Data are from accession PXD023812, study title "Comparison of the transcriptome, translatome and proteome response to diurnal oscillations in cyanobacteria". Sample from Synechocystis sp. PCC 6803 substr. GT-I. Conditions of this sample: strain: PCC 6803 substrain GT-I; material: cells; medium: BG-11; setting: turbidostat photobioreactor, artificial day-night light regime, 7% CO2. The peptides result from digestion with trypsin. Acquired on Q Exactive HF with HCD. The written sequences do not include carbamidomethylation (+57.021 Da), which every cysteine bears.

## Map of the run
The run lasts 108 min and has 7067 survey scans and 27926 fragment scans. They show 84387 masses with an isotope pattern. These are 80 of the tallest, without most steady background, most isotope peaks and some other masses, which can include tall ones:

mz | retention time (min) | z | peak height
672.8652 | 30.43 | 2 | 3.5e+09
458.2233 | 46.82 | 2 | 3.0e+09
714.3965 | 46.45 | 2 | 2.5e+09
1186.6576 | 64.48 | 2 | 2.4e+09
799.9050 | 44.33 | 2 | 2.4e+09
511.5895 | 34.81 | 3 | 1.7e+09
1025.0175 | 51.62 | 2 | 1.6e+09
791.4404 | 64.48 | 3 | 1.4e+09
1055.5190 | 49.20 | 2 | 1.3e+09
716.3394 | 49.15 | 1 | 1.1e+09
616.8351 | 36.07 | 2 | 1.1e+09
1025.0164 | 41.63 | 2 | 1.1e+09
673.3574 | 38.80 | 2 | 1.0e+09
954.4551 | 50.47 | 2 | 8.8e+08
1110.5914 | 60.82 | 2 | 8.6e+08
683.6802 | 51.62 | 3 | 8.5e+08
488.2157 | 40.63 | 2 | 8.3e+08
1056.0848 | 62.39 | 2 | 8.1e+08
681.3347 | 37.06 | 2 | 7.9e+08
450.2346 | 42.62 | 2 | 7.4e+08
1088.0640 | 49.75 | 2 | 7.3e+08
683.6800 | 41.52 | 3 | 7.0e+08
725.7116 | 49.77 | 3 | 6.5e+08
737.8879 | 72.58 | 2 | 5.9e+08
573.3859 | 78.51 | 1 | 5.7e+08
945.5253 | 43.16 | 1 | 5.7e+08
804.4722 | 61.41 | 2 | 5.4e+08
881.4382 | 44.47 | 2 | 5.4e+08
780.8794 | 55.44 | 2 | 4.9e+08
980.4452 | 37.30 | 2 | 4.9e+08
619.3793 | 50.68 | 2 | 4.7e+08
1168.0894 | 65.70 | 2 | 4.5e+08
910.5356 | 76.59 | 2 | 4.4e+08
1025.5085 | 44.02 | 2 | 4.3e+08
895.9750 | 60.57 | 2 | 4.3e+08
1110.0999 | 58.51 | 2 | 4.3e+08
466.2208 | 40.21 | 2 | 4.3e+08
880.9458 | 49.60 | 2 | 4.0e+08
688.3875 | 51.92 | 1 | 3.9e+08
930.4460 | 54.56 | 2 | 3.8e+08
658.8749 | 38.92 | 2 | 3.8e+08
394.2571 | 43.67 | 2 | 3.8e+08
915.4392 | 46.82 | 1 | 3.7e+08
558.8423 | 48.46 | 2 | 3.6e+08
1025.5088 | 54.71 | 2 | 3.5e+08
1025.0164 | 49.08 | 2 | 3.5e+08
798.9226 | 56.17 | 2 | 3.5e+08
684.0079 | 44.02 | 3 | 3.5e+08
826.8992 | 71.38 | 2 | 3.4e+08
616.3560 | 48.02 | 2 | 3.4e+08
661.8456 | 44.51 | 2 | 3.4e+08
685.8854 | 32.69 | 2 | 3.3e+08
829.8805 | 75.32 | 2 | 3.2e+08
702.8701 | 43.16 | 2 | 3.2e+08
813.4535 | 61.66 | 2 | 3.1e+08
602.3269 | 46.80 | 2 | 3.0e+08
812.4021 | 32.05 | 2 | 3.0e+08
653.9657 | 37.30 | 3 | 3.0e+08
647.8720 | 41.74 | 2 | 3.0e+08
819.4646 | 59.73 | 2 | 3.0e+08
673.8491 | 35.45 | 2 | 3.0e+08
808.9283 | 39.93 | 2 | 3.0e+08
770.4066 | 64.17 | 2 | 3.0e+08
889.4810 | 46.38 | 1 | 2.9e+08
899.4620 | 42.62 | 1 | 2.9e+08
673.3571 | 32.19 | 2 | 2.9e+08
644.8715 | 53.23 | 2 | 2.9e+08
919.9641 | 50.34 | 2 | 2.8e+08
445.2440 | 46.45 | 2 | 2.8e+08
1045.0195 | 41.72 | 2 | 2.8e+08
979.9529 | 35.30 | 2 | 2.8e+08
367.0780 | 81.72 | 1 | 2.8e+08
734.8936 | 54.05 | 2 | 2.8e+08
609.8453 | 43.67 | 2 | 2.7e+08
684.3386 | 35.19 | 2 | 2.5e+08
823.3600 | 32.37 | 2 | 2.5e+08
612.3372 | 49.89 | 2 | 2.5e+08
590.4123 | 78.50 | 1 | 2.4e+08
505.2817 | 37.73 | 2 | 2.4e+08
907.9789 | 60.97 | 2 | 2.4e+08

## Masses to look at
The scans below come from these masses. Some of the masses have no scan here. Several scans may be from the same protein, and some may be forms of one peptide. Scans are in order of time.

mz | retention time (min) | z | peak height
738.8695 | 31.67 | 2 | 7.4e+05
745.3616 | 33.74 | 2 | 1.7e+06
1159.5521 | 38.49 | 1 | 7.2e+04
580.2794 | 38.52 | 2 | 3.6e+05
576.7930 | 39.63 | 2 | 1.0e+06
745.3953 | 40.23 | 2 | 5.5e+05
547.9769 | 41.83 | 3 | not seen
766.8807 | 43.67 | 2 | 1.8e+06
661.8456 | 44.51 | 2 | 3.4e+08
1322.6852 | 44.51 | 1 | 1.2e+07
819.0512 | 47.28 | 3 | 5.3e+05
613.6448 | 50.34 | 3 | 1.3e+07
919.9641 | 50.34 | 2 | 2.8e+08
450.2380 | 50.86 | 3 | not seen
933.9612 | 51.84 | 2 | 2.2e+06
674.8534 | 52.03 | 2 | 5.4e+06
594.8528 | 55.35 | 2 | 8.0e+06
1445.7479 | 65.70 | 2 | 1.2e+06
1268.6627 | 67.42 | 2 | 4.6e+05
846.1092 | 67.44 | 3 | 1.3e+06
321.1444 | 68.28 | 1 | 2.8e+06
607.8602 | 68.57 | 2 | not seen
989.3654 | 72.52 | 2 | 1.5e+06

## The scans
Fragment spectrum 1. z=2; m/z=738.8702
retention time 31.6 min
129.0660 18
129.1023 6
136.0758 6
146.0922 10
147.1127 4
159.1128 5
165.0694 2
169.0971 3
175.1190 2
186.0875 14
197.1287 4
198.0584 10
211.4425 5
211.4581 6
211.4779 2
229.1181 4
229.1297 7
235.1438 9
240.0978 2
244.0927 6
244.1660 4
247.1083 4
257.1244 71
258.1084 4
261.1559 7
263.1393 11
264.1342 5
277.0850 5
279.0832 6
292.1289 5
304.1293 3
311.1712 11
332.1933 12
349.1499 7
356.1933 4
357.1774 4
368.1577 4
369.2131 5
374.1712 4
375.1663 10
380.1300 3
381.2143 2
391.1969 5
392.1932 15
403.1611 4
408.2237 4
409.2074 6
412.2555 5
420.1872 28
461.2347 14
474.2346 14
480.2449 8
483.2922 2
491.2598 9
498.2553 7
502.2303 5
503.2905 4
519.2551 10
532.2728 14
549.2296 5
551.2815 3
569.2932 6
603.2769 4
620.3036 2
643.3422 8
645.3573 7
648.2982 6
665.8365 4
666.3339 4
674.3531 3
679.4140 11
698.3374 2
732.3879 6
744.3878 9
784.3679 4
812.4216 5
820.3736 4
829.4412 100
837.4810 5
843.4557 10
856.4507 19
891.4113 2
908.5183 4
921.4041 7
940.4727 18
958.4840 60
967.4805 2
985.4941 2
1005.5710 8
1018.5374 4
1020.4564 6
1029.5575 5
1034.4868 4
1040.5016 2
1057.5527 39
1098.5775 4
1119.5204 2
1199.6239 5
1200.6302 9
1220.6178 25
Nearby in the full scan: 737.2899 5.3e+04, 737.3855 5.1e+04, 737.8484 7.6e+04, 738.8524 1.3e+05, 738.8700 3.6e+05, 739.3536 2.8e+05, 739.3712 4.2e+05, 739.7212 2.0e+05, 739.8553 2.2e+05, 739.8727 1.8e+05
Call: AGQYVEPSLAEANK, probability 99%
Protein: Phosphate-binding protein (pstS, P73785)
Explained peaks:
* 129.07 = b2
* 129.10 = y1-18
* 136.08 = imm(Y)
* 147.11 = y1
* 186.09 = int. GQ
* 229.12 = int. VE
* 229.13 = a3
* 235.14 = int. YV-28
* 240.10 = b3-17
* 257.12 = b3
* 261.16 = y2
* 263.14 = int. YV
* 264.13 = int. QY-28
* 292.13 = int. QY
* 332.19 = y3
* 349.15 = int. GQY
* 369.21 = int. PSLA
* 391.20 = int. QYV
* 392.19 = a4
* 403.16 = b4-17
* 420.19 = b4
* 461.23 = y4
* 491.26 = a5
* 498.26 = int. PSLAE
* 502.23 = b5-17
* 519.26 = b5
* 532.27 = y5
* 569.29 = int. PSLAEA
* 620.30 = a6
* 645.36 = y6
* 648.30 = b6
* 665.84 = y12-18^2
* 666.33 = y12-17^2
* 732.39 = y7
* 812.42 = y8-17
* 829.44 = y8
* 940.47 = y9-18
* 958.48 = y9
* 1057.55 = y10
* 1220.62 = y11
Likely also present: M[Oxidation]MTLEPNQEQLK, charge 2, m/z 739.35; its peaks: b2 279.08, b3 380.13, y7 856.45, y8 985.49, y9 1098.58, y10 1199.62

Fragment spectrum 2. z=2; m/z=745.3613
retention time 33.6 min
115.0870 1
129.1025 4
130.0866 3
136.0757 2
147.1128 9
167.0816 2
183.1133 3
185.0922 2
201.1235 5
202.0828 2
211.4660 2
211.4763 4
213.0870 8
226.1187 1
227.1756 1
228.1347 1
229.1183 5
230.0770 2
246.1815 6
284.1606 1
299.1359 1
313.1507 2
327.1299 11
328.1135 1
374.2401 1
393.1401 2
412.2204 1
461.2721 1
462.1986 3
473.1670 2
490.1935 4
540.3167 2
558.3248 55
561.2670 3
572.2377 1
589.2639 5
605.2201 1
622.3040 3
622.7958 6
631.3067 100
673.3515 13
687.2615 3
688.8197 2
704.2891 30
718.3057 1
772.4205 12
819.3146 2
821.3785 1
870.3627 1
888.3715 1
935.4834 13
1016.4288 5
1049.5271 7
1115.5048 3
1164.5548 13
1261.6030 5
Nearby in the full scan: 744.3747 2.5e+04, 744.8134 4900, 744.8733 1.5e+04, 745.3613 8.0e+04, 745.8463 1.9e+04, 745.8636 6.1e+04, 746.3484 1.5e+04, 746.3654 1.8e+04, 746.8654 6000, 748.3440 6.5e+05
Call: IDPN[Deamidated]NYVDPSQVK, probability 98%
Protein: Slr2144 protein (slr2144, P73681)
Explained peaks:
* 129.10 = y1-18
* 130.09 = y1-17
* 136.08 = imm(Y)
* 147.11 = y1
* 167.08 = int. PS-18
* 185.09 = int. PS
* 201.12 = a2
* 202.08 = int. N[Deamidated]N-28
* 213.09 = int. DP
* 228.13 = int. QV
* 229.12 = b2
* 230.08 = int. N[Deamidated]N
* 246.18 = y2
* 313.15 = int. PSQ
* 327.13 = int. PN[Deamidated]N
* 328.11 = int. DPN[Deamidated]
* 374.24 = y3
* 393.14 = int. N[Deamidated]NY
* 412.22 = int. PSQV
* 461.27 = y4
* 490.19 = int. PN[Deamidated]NY
* 540.32 = y5-18
* 558.32 = y5
* 589.26 = int. PN[Deamidated]NYV
* 622.30 = y11-18^2
* 622.80 = y11-17^2
* 631.31 = y11^2
* 673.35 = y6
* 688.82 = y12^2
* 704.29 = int. PN[Deamidated]NYVD
* 718.31 = b6
* 772.42 = y7
* 935.48 = y8
* 1049.53 = y9
* 1164.55 = y10
* 1261.60 = y11

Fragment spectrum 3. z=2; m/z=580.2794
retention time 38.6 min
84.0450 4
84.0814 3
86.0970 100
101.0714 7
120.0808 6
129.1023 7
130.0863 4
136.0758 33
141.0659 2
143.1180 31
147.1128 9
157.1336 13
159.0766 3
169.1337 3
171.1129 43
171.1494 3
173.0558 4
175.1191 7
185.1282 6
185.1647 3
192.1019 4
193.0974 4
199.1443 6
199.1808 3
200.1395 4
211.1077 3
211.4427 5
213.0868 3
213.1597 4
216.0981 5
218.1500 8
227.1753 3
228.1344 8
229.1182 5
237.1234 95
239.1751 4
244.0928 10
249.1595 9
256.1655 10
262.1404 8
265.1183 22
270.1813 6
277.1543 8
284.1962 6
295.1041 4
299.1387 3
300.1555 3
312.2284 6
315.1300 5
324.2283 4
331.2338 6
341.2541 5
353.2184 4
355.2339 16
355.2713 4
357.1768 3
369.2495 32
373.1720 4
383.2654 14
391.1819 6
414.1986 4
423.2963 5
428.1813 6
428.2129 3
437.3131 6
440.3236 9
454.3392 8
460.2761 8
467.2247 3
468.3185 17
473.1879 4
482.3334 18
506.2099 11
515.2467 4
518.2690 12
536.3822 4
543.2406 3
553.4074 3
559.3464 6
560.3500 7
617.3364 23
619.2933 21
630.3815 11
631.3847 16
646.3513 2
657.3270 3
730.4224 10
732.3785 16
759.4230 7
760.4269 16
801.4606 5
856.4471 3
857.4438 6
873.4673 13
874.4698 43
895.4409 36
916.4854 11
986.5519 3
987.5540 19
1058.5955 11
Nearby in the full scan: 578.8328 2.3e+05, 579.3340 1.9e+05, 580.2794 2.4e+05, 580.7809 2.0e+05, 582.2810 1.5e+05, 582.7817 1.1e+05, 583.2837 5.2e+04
Call: TYYILDEDK, probability 99%
Protein: Glycogen operon protein GlgX (glgX, P72691)
Explained peaks:
* 84.05 = imm(E-18)
* 84.08 = imm(K-17)
* 86.10 = imm(L/I)
* 129.10 = y1-18
* 130.09 = y1-17
* 136.08 = imm(Y)
* 147.11 = y1
* 237.12 = a2
* 262.14 = y2
* 265.12 = b2
* 373.17 = y3-18
* 391.18 = y3
* 428.18 = b3
* 473.19 = int. LDED
* 506.21 = y4
* 619.29 = y5
* 732.38 = y6
* 895.44 = y7
Likely also present: VAINEAVELAK, charge 2, m/z 578.83; its peaks: b2 171.11, y2 218.15, b3 284.20, y3 331.23, y4 460.28, y5 559.35, y6 630.38, y7 759.42, y8 873.47, y9 986.55

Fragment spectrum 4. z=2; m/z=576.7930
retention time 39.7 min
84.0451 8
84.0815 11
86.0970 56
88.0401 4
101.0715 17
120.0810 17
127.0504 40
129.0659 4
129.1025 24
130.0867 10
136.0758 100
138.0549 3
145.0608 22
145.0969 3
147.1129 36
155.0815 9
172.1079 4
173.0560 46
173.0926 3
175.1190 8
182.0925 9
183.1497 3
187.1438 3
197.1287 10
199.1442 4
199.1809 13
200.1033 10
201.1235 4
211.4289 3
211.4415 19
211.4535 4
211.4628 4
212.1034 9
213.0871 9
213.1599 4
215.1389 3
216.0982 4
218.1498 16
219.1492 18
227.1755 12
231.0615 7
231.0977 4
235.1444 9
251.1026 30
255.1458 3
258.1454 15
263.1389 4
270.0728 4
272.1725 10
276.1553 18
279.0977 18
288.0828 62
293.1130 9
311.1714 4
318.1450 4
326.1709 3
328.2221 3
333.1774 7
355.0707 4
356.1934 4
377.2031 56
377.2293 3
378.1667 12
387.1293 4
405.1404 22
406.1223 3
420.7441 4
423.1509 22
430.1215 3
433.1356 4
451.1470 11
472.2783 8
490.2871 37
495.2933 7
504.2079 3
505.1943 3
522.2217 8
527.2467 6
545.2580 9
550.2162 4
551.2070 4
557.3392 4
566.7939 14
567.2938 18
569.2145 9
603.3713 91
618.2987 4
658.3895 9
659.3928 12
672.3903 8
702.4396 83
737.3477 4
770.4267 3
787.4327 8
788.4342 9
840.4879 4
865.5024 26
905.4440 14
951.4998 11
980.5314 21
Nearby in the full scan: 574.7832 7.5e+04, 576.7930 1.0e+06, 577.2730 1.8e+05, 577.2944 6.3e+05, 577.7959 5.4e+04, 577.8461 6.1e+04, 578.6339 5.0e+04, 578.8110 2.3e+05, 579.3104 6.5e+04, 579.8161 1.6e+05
Call: GDDYVLLTEK, probability 99%
Protein: Co-chaperonin GroES (groES, Q05971)
Explained peaks:
* 84.05 = imm(E-18)
* 84.08 = imm(K-17)
* 86.10 = imm(L/I)
* 88.04 = imm(D)
* 129.10 = y1-18
* 130.09 = y1-17
* 136.08 = imm(Y)
* 145.06 = a2
* 147.11 = y1
* 173.06 = b2
* 187.14 = int. LT-28
* 197.13 = int. LT-18
* 199.18 = int. LL-28
* 213.09 = int. TE-18
* 213.16 = int. VL
* 215.14 = int. LT
* 227.18 = int. LL
* 231.06 = int. DD
* 231.10 = int. TE
* 235.14 = int. YV-28
* 251.10 = int. DY-28
* 258.15 = y2-18
* 263.14 = int. YV
* 270.07 = b3-18
* 276.16 = y2
* 279.10 = int. DY
* 288.08 = b3
* 328.22 = int. LLT
* 377.20 = y3
* 378.17 = int. DYV
* 423.15 = a4
* 433.14 = b4-18
* 451.15 = b4
* 472.28 = y4-18
* 490.29 = y4
* 522.22 = a5
* 550.22 = b5
* 603.37 = y5
* 702.44 = y6
* 865.50 = y7
* 980.53 = y8

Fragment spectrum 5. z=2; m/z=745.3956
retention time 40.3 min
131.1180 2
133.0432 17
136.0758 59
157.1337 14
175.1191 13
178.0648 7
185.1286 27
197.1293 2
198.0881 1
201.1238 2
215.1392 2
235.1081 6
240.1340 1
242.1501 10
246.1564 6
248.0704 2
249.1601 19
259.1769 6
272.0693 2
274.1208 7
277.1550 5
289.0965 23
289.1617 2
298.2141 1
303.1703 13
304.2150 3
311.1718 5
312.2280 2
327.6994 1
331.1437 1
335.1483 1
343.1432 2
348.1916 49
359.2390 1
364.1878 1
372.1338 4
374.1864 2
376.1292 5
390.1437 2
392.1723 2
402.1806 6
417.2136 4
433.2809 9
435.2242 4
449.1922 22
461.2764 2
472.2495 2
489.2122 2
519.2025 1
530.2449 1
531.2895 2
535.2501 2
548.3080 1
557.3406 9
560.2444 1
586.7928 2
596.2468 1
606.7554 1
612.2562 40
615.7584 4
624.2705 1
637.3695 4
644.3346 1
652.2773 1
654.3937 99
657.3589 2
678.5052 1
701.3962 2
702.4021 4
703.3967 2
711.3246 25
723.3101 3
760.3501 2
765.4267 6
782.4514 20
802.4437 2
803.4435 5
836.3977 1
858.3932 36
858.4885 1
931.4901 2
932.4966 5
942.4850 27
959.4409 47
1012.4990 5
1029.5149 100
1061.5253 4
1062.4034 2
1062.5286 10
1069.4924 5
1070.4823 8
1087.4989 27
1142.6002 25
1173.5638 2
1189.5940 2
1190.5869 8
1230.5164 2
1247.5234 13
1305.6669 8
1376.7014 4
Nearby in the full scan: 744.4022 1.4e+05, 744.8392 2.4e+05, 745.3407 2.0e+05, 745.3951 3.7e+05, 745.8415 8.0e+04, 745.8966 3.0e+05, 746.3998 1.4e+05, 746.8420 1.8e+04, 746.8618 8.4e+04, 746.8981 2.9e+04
Call: IAYISCQPPTLAR, probability 99%
Protein: Uncharacterized RNA methyltransferase sll1967 (sll1967, P73374)
Explained peaks:
* 133.04 = imm(C(cam))
* 136.08 = imm(Y)
* 157.13 = a2
* 175.12 = y1
* 185.13 = b2
* 197.13 = int. TL-18
* 201.12 = int. IS
* 215.14 = int. TL
* 235.11 = int. AY
* 246.16 = y2
* 248.07 = int. SC
* 249.16 = int. YI-28
* 277.16 = int. YI
* 289.10 = int. CQ
* 327.70 = y6^2
* 348.19 = b3
* 359.24 = y3
* 364.19 = int. YIS
* 376.13 = int. SCQ
* 433.28 = a4
* 435.22 = int. AYIS
* 461.28 = b4
* 489.21 = int. ISCQ
* 548.31 = b5
* 557.34 = y5
* 637.37 = y6-17
* 644.33 = y11-18^2
* 654.39 = y6
* 765.43 = y7-17
* 782.45 = y7
* 836.40 = b7
* 942.49 = y8
* 1012.50 = b9-18
* 1029.51 = y9
* 1142.60 = y10
* 1305.67 = y11
* 1376.70 = y12

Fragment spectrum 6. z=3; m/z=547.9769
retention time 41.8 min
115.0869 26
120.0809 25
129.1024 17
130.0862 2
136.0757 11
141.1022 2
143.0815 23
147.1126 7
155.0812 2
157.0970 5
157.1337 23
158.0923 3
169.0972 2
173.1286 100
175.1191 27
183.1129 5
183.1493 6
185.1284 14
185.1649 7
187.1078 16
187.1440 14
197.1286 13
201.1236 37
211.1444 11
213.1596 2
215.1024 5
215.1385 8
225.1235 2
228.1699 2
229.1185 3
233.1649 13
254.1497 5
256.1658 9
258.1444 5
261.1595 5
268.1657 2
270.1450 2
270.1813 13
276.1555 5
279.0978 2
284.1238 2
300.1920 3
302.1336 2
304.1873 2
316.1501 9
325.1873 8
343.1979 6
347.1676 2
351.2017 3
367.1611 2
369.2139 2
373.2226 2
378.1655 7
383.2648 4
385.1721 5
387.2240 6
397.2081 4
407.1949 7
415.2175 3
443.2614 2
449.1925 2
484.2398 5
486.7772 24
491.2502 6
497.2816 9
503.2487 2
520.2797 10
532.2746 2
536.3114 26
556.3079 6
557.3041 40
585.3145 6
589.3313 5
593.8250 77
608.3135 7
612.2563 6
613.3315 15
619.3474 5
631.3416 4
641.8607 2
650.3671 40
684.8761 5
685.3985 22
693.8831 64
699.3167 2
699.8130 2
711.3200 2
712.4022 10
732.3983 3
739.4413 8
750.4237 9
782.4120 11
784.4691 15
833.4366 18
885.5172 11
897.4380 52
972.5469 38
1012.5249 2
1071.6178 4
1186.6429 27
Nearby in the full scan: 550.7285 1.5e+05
Call: AAISIN[Deamidated]VSTVKPLGDR, probability 99%
Protein: Co-chaperonin GroES (groES, Q05971)
Explained peaks:
* 115.09 = a2
* 143.08 = b2
* 157.13 = int. AI-28
* 158.09 = y1-17
* 169.10 = int. VS-18
* 173.13 = int. IS-28
* 175.12 = y1
* 183.11 = int. IS-18
* 183.15 = int. PL-28
* 185.13 = int. AI
* 187.11 = int. VS
* 201.12 = int. IS
* 211.14 = int. PL
* 215.10 = int. N[Deamidated]V
* 228.17 = a3
* 229.12 = int. IN[Deamidated]
* 256.17 = b3
* 268.17 = int. PLG
* 284.12 = int. N[Deamidated]VS-18
* 302.13 = int. N[Deamidated]VS
* 316.15 = int. SIN[Deamidated]
* 325.19 = b4-18
* 343.20 = b4
* 347.17 = y3
* 387.22 = int. VSTV
* 415.22 = int. SIN[Deamidated]V
* 443.26 = y8^2
* 486.78 = y9^2
* 536.31 = y10^2
* 557.30 = y5
* 585.31 = y11-17^2
* 593.83 = y11^2
* 650.37 = y12^2
* 684.88 = y13-18^2
* 685.40 = y6
* 693.88 = y13^2
* 750.42 = y14^2
* 784.47 = y7
* 885.52 = y8
* 972.55 = y9
* 1071.62 = y10
* 1186.64 = y11

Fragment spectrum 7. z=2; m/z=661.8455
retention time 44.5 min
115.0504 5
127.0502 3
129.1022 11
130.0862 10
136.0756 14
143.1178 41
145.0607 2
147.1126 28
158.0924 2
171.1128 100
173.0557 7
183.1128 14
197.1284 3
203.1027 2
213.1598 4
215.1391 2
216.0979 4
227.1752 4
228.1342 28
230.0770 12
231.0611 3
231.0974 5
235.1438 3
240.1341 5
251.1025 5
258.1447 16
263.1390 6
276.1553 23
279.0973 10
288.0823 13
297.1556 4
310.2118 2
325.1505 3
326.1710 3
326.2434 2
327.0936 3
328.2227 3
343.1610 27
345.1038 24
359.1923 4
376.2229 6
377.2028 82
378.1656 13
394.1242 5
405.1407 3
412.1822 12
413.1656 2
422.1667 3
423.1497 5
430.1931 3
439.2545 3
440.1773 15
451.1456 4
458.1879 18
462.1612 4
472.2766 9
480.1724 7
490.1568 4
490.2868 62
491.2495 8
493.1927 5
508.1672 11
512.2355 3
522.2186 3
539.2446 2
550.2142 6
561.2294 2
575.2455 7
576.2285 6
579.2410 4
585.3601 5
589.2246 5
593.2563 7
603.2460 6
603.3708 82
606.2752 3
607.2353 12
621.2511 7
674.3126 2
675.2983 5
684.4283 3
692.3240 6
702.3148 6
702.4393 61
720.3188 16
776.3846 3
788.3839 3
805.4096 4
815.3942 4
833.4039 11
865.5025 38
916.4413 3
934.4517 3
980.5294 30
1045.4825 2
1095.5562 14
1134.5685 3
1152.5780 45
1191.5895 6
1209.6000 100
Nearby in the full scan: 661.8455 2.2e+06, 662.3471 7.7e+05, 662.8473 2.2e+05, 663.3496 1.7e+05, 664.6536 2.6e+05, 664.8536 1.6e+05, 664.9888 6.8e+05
Relative to scan 4, this peptide measures about 170.11 Da heavier. Shared peaks include scan 4's y1, y2, y3, y4, y5, y6, y7 and y8. Moved by the same mass: that scan's b2 to 343.16 (b4 here), b3 to 458.19 (b5 here), b4 to 621.25 (b6 here), b5 to 720.32 (b7 here).
Call: LGGDDYVLLTEK, probability 99%
Protein: Co-chaperonin GroES (groES, Q05971)
Explained peaks:
* 115.05 = int. GG
* 129.10 = y1-18
* 130.09 = y1-17
* 136.08 = imm(Y)
* 143.12 = a2
* 145.06 = int. GD-28
* 147.11 = y1
* 171.11 = b2
* 173.06 = int. GD
* 197.13 = int. LT-18
* 203.10 = int. TE-28
* 213.16 = int. VL
* 215.14 = int. LT
* 227.18 = int. LL
* 228.13 = b3
* 230.08 = int. GGD
* 231.06 = int. DD
* 231.10 = int. TE
* 235.14 = int. YV-28
* 251.10 = int. DY-28
* 258.14 = y2-18
* 263.14 = int. YV
* 276.16 = y2
* 279.10 = int. DY
* 288.08 = int. GDD
* 310.21 = int. LLT-18
* 325.15 = b4-18
* 326.24 = int. VLL
* 328.22 = int. LLT
* 343.16 = b4
* 345.10 = int. GGDD
* 359.19 = y3-18
* 376.22 = int. YVL
* 377.20 = y3
* 378.17 = int. DYV
* 394.12 = int. DDY
* 430.19 = a5
* 440.18 = b5-18
* 451.15 = int. GDDY
* 458.19 = b5
* 472.28 = y4-18
* 490.29 = y4
* 491.25 = int. DYVL
* 493.19 = int. DDYV
* 585.36 = y5-18
* 593.26 = a6
* 603.25 = b6-18
* 603.37 = y5
* 621.25 = b6
* 684.43 = y6-18
* 692.32 = a7
* 702.31 = b7-18
* 702.44 = y6
* 720.32 = b7
* 805.41 = a8
* 815.39 = b8-18
* 833.40 = b8
* 865.50 = y7
* 980.53 = y8
* 1095.56 = y9
* 1134.57 = y10-18
* 1152.58 = y10
* 1191.59 = y11-18
* 1209.60 = y11

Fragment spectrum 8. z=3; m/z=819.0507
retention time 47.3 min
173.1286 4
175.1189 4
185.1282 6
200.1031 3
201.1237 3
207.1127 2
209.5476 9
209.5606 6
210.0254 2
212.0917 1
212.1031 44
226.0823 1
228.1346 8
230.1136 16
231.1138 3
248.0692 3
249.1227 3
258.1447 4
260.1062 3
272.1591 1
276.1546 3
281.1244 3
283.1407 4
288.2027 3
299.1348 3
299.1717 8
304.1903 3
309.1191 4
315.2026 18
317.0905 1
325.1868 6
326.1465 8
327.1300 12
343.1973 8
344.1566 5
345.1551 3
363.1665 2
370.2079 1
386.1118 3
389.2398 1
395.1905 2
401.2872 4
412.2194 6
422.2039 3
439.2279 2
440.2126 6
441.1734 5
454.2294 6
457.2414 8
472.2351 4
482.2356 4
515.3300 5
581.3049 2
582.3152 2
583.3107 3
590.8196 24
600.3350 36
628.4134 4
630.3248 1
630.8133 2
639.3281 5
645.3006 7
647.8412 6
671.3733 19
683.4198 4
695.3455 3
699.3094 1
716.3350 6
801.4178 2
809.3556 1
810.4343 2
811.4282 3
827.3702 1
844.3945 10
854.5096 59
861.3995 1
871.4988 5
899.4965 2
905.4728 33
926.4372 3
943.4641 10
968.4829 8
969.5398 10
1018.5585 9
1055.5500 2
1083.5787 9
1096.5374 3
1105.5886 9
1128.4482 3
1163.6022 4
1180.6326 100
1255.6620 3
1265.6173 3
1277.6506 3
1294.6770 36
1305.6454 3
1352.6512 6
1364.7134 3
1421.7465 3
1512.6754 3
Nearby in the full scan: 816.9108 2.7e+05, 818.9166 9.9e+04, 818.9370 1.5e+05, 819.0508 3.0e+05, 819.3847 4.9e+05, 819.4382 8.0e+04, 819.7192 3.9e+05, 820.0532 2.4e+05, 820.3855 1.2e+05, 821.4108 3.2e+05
Call: FTNPNAAQVCSCSLSFAPNLEK, probability 99%
Protein: Uncharacterized protein slr1565 (slr1565, P74596)
Explained peaks:
* 231.11 = b2-18
* 249.12 = b2
* 258.14 = y2-18
* 276.15 = y2
* 283.14 = int. PNA
* 299.17 = int. AQV
* 325.19 = int. PNL
* 326.15 = int. NPN
* 345.16 = b3-18
* 363.17 = b3
* 370.21 = int. AAQV
* 389.24 = y3
* 454.23 = int. PNLE
* 482.24 = int. PNAAQ
* 581.30 = int. PNAAQV
* 583.31 = y5-17
* 600.34 = y5
* 645.30 = b6
* 671.37 = y6
* 699.31 = b7-17
* 716.34 = b7
* 801.42 = y7-17
* 827.37 = b8-17
* 844.39 = b8
* 861.40 = y15-18^2
* 905.47 = y8
* 926.44 = b9-17
* 943.46 = b9
* 1018.56 = y9
* 1105.59 = y10
* 1265.62 = y11
* 1352.65 = y12
* 1512.68 = y13

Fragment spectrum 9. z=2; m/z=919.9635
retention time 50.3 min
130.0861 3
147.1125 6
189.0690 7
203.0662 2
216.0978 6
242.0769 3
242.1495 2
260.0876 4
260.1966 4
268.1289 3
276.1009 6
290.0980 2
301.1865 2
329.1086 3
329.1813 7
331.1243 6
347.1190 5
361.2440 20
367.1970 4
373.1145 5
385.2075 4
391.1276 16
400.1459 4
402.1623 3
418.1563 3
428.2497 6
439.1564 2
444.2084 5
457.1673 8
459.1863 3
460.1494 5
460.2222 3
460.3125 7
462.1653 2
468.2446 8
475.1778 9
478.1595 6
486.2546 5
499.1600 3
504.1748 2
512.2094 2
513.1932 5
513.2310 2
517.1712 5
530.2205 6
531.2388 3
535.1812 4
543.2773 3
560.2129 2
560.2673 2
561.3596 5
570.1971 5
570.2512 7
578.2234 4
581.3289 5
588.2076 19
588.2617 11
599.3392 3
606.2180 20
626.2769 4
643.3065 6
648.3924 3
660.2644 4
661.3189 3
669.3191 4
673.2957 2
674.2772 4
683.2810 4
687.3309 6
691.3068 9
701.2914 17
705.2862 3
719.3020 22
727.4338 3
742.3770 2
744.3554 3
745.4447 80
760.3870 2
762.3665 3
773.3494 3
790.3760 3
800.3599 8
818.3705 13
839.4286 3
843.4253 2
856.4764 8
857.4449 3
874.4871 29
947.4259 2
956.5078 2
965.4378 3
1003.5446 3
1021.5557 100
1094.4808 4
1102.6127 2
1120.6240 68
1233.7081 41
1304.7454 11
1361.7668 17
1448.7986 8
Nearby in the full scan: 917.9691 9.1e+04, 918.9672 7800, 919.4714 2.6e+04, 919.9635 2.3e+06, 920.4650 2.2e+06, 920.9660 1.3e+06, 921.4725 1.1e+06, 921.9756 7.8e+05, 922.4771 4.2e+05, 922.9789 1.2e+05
Call: MGSDSGALVFEPSTVTIK, probability 99%
Protein: Plastocyanin (petE, P21697)
Explained peaks:
* 130.09 = y1-17
* 147.11 = y1
* 189.07 = b2
* 203.07 = int. SD
* 216.10 = int. SGA
* 242.08 = int. GSD-18
* 242.15 = int. GAL
* 260.09 = int. GSD
* 260.20 = y2
* 276.10 = b3
* 290.10 = int. SDS
* 329.18 = int. SGAL
* 331.12 = int. DSGA
* 347.12 = int. GSDS
* 361.24 = y3
* 373.11 = b4-18
* 385.21 = int. PSTV
* 391.13 = b4
* 460.15 = b5-18
* 460.31 = y4
* 478.16 = b5
* 486.25 = int. PSTVT
* 517.17 = b6-18
* 535.18 = b6
* 561.36 = y5
* 578.22 = a7
* 588.21 = b7-18
* 599.34 = int. PSTVTI
* 606.22 = b7
* 648.39 = y6
* 691.31 = a8
* 701.29 = b8-18
* 719.30 = b8
* 727.43 = y7-18
* 745.44 = y7
* 790.38 = a9
* 800.36 = b9-18
* 818.37 = b9
* 856.48 = y8-18
* 874.49 = y8
* 947.43 = b10-18
* 965.44 = b10
* 1003.54 = y9-18
* 1021.56 = y9
* 1094.48 = b11
* 1102.61 = y10-18
* 1120.62 = y10
* 1233.71 = y11
* 1304.75 = y12
* 1361.77 = y13
* 1448.80 = y14

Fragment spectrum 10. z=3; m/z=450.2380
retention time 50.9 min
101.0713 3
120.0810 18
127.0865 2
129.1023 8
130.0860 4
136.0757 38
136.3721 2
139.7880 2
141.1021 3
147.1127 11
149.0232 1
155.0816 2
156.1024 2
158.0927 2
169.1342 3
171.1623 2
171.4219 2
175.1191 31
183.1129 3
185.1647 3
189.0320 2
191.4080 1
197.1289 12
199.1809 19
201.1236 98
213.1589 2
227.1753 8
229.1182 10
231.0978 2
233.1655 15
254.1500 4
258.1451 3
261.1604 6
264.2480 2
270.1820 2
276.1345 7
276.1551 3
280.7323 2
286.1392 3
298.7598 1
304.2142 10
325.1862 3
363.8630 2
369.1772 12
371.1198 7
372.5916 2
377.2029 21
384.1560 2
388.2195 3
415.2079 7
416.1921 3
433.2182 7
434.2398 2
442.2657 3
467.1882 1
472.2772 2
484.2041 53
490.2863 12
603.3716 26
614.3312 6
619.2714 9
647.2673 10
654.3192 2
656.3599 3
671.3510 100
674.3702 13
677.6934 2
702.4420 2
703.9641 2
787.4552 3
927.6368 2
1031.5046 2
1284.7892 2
Relative to scan 7, this peptide measures about 26.02 Da heavier. Shared peaks include that scan's y1, y2, y3, y4, y5 and y6. Shifted by that mass: scan 7's b2 to 197.13, b3 to 254.15, b4 to 369.18, b5 to 484.20, b6 to 647.27.
Call: [Delta:H(2)C(2)]-LGGDDYVLLTEK, probability 90%
Protein: Co-chaperonin GroES (groES, Q05971)
Explained peaks:
* 129.10 = y1-18
* 130.09 = y1-17
* 136.08 = imm(Y)
* 147.11 = y1
* 169.13 = a2
* 197.13 = b2
* 254.15 = b3
* 258.15 = y2-18
* 276.16 = y2
* 369.18 = b4
* 377.20 = y3
* 472.28 = y4-18
* 484.20 = b5
* 490.29 = y4
* 603.37 = y5
* 619.27 = a6
* 647.27 = b6
* 702.44 = y6

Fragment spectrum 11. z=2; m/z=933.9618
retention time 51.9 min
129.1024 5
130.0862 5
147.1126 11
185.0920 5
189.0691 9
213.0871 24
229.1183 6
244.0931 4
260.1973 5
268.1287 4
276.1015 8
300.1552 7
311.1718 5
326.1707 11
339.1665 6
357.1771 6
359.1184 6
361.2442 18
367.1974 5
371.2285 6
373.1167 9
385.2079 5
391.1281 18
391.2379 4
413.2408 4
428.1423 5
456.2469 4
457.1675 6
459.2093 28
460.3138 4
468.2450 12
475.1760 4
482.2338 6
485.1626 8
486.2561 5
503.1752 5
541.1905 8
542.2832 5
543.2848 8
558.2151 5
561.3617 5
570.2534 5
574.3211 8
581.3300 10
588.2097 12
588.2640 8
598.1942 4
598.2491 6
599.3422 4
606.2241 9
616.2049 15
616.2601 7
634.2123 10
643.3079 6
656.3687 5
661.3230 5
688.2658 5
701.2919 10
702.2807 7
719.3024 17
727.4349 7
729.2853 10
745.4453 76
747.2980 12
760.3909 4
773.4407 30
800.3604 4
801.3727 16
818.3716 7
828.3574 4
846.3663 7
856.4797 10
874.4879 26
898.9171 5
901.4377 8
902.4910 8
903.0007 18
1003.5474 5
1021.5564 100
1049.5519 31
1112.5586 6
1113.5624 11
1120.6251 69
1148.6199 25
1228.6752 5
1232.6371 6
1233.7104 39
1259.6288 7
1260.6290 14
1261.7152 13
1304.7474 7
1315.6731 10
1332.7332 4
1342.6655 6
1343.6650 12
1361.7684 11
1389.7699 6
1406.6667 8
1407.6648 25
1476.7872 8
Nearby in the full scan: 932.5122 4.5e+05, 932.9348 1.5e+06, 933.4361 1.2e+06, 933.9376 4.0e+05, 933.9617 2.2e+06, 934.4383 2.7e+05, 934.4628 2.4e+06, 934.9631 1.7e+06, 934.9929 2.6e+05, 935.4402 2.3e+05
Against scan 9, this peptide measures about 28.00 Da heavier. Shared peaks include scan 9's y5, y7, y8, y9, y10, y11, y12 and y13. Moved by the same mass: that scan's b7 to 634.21, b8 to 747.30, b9 to 846.37, y14 to 1476.79.
Call: MGSDS[Formyl]GALVFEPSTVTIK, probability 85% / something else, probability 15%
Protein: Plastocyanin (petE, P21697)
Explained peaks:
* 129.10 = y1-18
* 130.09 = y1-17
* 147.11 = y1
* 185.09 = int. PS
* 189.07 = b2
* 244.09 = int. S[Formyl]GA
* 260.20 = y2
* 276.10 = b3
* 357.18 = int. S[Formyl]GAL
* 359.12 = int. DS[Formyl]GA
* 361.24 = y3
* 373.12 = b4-18
* 385.21 = int. PSTV
* 391.13 = b4
* 460.31 = y4
* 486.26 = int. PSTVT
* 561.36 = y5
* 599.34 = int. PSTVTI
* 616.20 = b7-18
* 634.21 = b7
* 719.30 = a8
* 727.43 = y7-18
* 729.29 = b8-18
* 745.45 = y7
* 747.30 = b8
* 818.37 = a9
* 828.36 = b9-18
* 846.37 = b9
* 856.48 = y8-18
* 874.49 = y8
* 1003.55 = y9-18
* 1021.56 = y9
* 1120.63 = y10
* 1233.71 = y11
* 1304.75 = y12
* 1361.77 = y13
* 1476.79 = y14

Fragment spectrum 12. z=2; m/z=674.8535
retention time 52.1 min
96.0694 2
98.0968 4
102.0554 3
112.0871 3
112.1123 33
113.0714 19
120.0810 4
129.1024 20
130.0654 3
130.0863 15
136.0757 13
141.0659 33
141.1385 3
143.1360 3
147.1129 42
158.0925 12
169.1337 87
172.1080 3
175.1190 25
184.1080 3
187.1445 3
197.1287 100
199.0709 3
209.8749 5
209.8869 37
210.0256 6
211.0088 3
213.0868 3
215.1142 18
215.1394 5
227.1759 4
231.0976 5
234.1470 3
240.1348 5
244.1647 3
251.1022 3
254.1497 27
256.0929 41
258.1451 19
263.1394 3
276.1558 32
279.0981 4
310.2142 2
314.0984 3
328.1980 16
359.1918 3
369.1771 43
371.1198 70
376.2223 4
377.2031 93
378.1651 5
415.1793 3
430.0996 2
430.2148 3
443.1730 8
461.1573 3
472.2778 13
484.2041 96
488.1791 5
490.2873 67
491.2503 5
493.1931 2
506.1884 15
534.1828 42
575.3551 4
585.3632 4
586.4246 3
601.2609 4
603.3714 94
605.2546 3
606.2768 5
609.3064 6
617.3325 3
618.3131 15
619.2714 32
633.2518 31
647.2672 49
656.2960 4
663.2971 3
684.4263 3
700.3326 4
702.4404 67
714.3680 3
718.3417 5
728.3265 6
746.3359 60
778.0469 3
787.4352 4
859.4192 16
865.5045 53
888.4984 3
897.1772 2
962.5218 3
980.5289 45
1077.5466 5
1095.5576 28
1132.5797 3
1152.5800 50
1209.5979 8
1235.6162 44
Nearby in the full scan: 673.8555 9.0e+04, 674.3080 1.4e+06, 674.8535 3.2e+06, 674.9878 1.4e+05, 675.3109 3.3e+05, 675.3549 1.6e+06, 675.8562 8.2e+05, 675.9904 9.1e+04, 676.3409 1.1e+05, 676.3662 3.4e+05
The same neutral mass as scan 10, in a different charge state. Recurring here: scan 10's b5, b6, y1, y2, y3, y4, y5 and y6.
Call: [Delta:H(2)C(2)]-LGGDDYVLLTEK, probability 90%
Protein: Co-chaperonin GroES (groES, Q05971)
Explained peaks:
* 102.06 = imm(E)
* 112.11 = a1
* 129.10 = y1-18
* 130.09 = y1-17
* 136.08 = imm(Y)
* 147.11 = y1
* 169.13 = a2
* 187.14 = int. LT-28
* 197.13 = b2
* 213.09 = int. TE-18
* 215.14 = int. LT
* 227.18 = int. LL
* 231.10 = int. TE
* 251.10 = int. DY-28
* 254.15 = b3
* 258.15 = y2-18
* 263.14 = int. YV
* 276.16 = y2
* 279.10 = int. DY
* 359.19 = y3-18
* 369.18 = b4
* 376.22 = int. YVL
* 377.20 = y3
* 378.17 = int. DYV
* 472.28 = y4-18
* 484.20 = b5
* 490.29 = y4
* 491.25 = int. DYVL
* 493.19 = int. DDYV
* 585.36 = y5-18
* 603.37 = y5
* 619.27 = a6
* 647.27 = b6
* 684.43 = y6-18
* 702.44 = y6
* 718.34 = a7
* 728.33 = b7-18
* 746.34 = b7
* 859.42 = b8
* 865.50 = y7
* 962.52 = y8-18
* 980.53 = y8
* 1077.55 = y9-18
* 1095.56 = y9
* 1152.58 = y10
* 1209.60 = y11

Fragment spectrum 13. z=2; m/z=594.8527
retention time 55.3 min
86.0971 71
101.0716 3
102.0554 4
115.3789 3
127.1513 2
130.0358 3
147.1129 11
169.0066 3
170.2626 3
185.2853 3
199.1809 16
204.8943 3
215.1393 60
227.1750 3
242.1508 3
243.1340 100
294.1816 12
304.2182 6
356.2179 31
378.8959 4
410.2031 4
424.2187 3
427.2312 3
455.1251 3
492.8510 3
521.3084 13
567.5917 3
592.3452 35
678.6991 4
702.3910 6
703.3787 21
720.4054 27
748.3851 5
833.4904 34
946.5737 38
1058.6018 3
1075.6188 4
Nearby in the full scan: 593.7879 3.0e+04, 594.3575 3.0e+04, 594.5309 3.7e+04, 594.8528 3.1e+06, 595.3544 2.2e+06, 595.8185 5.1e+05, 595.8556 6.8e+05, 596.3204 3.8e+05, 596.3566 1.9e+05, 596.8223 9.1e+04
Call: LELLQAGGLFK, probability 99%
Protein: Slr2144 protein (slr2144, P73681)
Explained peaks:
* 86.10 = imm(L/I)
* 101.07 = imm(Q)
* 102.06 = imm(E)
* 147.11 = y1
* 199.18 = int. LL-28
* 215.14 = a2
* 227.18 = int. LL
* 242.15 = int. LQ
* 243.13 = b2
* 294.18 = y2
* 356.22 = b3
* 521.31 = y5
* 592.35 = y6
* 703.38 = y7-17
* 720.41 = y7
* 833.49 = y8
* 946.57 = y9
* 1075.62 = y10

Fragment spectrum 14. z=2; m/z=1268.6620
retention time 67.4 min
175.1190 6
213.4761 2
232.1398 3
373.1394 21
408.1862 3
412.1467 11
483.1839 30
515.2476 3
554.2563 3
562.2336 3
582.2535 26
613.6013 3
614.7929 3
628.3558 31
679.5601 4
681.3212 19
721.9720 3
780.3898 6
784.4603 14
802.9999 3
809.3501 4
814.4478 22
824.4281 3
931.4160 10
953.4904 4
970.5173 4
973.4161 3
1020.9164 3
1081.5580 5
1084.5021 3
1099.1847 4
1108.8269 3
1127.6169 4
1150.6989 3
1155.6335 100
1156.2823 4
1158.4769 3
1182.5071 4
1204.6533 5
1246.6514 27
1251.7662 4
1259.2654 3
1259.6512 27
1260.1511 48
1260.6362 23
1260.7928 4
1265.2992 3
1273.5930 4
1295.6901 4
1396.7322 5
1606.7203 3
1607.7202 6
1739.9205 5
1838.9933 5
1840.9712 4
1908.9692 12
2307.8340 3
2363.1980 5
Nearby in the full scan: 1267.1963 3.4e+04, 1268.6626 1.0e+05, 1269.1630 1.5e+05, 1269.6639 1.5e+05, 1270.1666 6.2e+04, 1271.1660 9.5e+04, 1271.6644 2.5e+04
Call: [Gln->pyro-Glu]-QDGQAVVVETLTTIQGERPWLGR, probability 99%
Protein: Slr2144 protein (slr2144, P73681)
Explained peaks:
* 175.12 = y1
* 232.14 = y2
* 412.15 = b4
* 483.18 = b5
* 554.26 = a6
* 582.25 = b6
* 628.36 = y5
* 681.32 = b7
* 780.39 = b8
* 784.46 = y6
* 814.45 = y14^2
* 953.49 = y8-17
* 970.52 = y8
* 1081.56 = y9-17
* 1155.63 = y21^2
* 1259.65 = precursor-18^2
* 1260.15 = precursor-17^2
* 1295.69 = y11-17
* 1396.73 = y12-17
* 1739.92 = y15-17
* 1838.99 = y16-17
* 1908.97 = b18

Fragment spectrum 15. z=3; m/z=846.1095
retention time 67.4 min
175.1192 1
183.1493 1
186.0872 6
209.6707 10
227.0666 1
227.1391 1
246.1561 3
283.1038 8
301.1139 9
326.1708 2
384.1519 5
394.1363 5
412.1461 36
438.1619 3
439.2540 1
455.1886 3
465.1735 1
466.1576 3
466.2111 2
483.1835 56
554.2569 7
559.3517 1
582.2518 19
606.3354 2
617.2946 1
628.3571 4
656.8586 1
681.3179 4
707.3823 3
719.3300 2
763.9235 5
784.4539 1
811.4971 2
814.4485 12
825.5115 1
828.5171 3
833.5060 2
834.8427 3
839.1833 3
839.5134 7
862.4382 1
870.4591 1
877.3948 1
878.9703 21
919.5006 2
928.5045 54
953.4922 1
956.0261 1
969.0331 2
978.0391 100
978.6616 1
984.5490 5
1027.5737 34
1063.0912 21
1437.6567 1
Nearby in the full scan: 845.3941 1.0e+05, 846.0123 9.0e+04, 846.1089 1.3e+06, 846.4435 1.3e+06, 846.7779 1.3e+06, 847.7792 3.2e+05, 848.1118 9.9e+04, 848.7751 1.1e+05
The same neutral mass as scan 14, at another charge and at about the same time. Shared peaks include that scan's b4, b5, b6, b7, y1, y5, y6 and y14^2.
Call: [Gln->pyro-Glu]-QDGQAVVVETLTTIQGERPWLGR, probability 99%
Protein: Slr2144 protein (slr2144, P73681)
Explained peaks:
* 175.12 = y1
* 186.09 = int. GQ
* 227.07 = b2
* 301.11 = int. DGQ
* 384.15 = a4
* 394.14 = b4-18
* 412.15 = b4
* 455.19 = a5
* 465.17 = b5-18
* 466.16 = b5-17
* 483.18 = b5
* 554.26 = a6
* 582.25 = b6
* 606.34 = y10^2
* 628.36 = y5
* 656.86 = y11^2
* 681.32 = b7
* 707.38 = y12^2
* 763.92 = y13^2
* 784.45 = y6
* 814.45 = y14^2
* 870.46 = y15-17^2
* 878.97 = y15^2
* 919.50 = y16-18^2
* 928.50 = y16^2
* 953.49 = y8-17
* 969.03 = y17-18^2
* 978.04 = y17^2
* 1027.57 = y18^2
* 1063.09 = y19^2

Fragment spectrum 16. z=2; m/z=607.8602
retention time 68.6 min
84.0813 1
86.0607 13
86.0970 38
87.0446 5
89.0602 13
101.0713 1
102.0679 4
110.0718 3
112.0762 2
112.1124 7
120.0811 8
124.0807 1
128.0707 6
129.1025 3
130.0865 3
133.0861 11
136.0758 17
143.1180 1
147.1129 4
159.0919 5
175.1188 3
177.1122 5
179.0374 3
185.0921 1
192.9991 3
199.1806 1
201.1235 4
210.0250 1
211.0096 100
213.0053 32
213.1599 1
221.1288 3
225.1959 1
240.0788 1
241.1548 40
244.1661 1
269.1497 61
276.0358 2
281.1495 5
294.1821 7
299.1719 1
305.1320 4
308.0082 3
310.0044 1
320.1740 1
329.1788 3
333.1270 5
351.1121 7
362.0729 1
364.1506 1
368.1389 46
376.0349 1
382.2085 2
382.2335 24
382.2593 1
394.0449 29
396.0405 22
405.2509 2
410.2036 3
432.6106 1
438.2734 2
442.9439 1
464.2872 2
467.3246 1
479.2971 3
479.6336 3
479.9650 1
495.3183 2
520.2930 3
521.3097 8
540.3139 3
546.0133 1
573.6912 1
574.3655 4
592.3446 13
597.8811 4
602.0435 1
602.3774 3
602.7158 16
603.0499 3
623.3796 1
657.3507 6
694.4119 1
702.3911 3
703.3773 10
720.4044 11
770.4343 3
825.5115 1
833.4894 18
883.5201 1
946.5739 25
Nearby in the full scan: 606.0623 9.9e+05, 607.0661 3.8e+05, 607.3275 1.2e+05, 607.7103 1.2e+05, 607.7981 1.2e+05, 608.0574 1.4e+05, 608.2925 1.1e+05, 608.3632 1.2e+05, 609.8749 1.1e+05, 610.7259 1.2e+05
Against scan 13, this peptide measures about 26.01 Da heavier. The peaks in common include that scan's y1, y2, y5, y6, y7, y8 and y9. Moved by the same mass: that scan's b2 to 269.15, b3 to 382.23.
Call: [Delta:H(2)C(2)]-LELLQAGGLFK, probability 85% / something else, probability 15%
Protein: Slr2144 protein (slr2144, P73681)
Explained peaks:
* 84.08 = imm(K-17)
* 86.10 = imm(L/I)
* 101.07 = imm(Q)
* 112.11 = a1
* 120.08 = imm(F)
* 129.10 = y1-18
* 130.09 = y1-17
* 147.11 = y1
* 241.15 = a2
* 269.15 = b2
* 294.18 = y2
* 299.17 = int. AGGL
* 382.23 = b3
* 464.29 = y4
* 467.32 = a4
* 495.32 = b4
* 521.31 = y5
* 592.34 = y6
* 623.38 = b5
* 694.41 = b6
* 703.38 = y7-17
* 720.40 = y7
* 833.49 = y8
* 946.57 = y9

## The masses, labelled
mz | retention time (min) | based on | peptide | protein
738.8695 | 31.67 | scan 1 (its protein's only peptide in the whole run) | AGQYVEPSLAEANK | pstS (rests on one peptide)
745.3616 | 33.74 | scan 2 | IDPN[Deamidated]NYVDPSQVK | Slr2144 protein (P73681)
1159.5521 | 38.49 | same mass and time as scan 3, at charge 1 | TYYILDEDK | glgX
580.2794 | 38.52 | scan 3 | TYYILDEDK | glgX
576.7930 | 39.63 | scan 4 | GDDYVLLTEK | groES
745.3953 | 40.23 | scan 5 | IAYISCQPPTLAR | sll1967
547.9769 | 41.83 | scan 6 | AAISIN[Deamidated]VSTVKPLGDR | groES
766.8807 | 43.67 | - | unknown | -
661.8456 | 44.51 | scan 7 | LGGDDYVLLTEK | groES
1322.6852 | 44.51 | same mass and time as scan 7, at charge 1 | LGGDDYVLLTEK | groES
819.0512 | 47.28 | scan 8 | FTNPNAAQVCSCSLSFAPNLEK | slr1565
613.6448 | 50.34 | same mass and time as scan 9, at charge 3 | MGSDSGALVFEPSTVTIK | petE
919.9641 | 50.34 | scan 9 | MGSDSGALVFEPSTVTIK | petE
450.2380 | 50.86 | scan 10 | [Delta:H(2)C(2)]-LGGDDYVLLTEK | groES
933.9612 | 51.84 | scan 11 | MGSDS[Formyl]GALVFEPSTVTIK | petE
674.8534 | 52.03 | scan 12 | [Delta:H(2)C(2)]-LGGDDYVLLTEK | groES
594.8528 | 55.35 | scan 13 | LELLQAGGLFK | Slr2144 protein (P73681)
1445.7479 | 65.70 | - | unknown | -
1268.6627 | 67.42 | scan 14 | [Gln->pyro-Glu]-QDGQAVVVETLTTIQGERPWLGR | Slr2144 protein (P73681)
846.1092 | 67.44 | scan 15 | [Gln->pyro-Glu]-QDGQAVVVETLTTIQGERPWLGR | Slr2144 protein (P73681)
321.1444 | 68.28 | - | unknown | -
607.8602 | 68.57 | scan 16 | [Delta:H(2)C(2)]-LELLQAGGLFK | Slr2144 protein (P73681)
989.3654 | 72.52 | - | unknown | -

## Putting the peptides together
- Scans 2, 13, 14, 15 and 16: 3 peptides of Slr2144 protein (slr2144, P73681). These scans cover residues 146-168 and 246-269 of its 301 residues.
- Scans 4, 6, 7, 10 and 12: 3 peptides of Co-chaperonin GroES (groES, Q05971). These scans cover residues 2-17 and 85-96 of its 103 residues.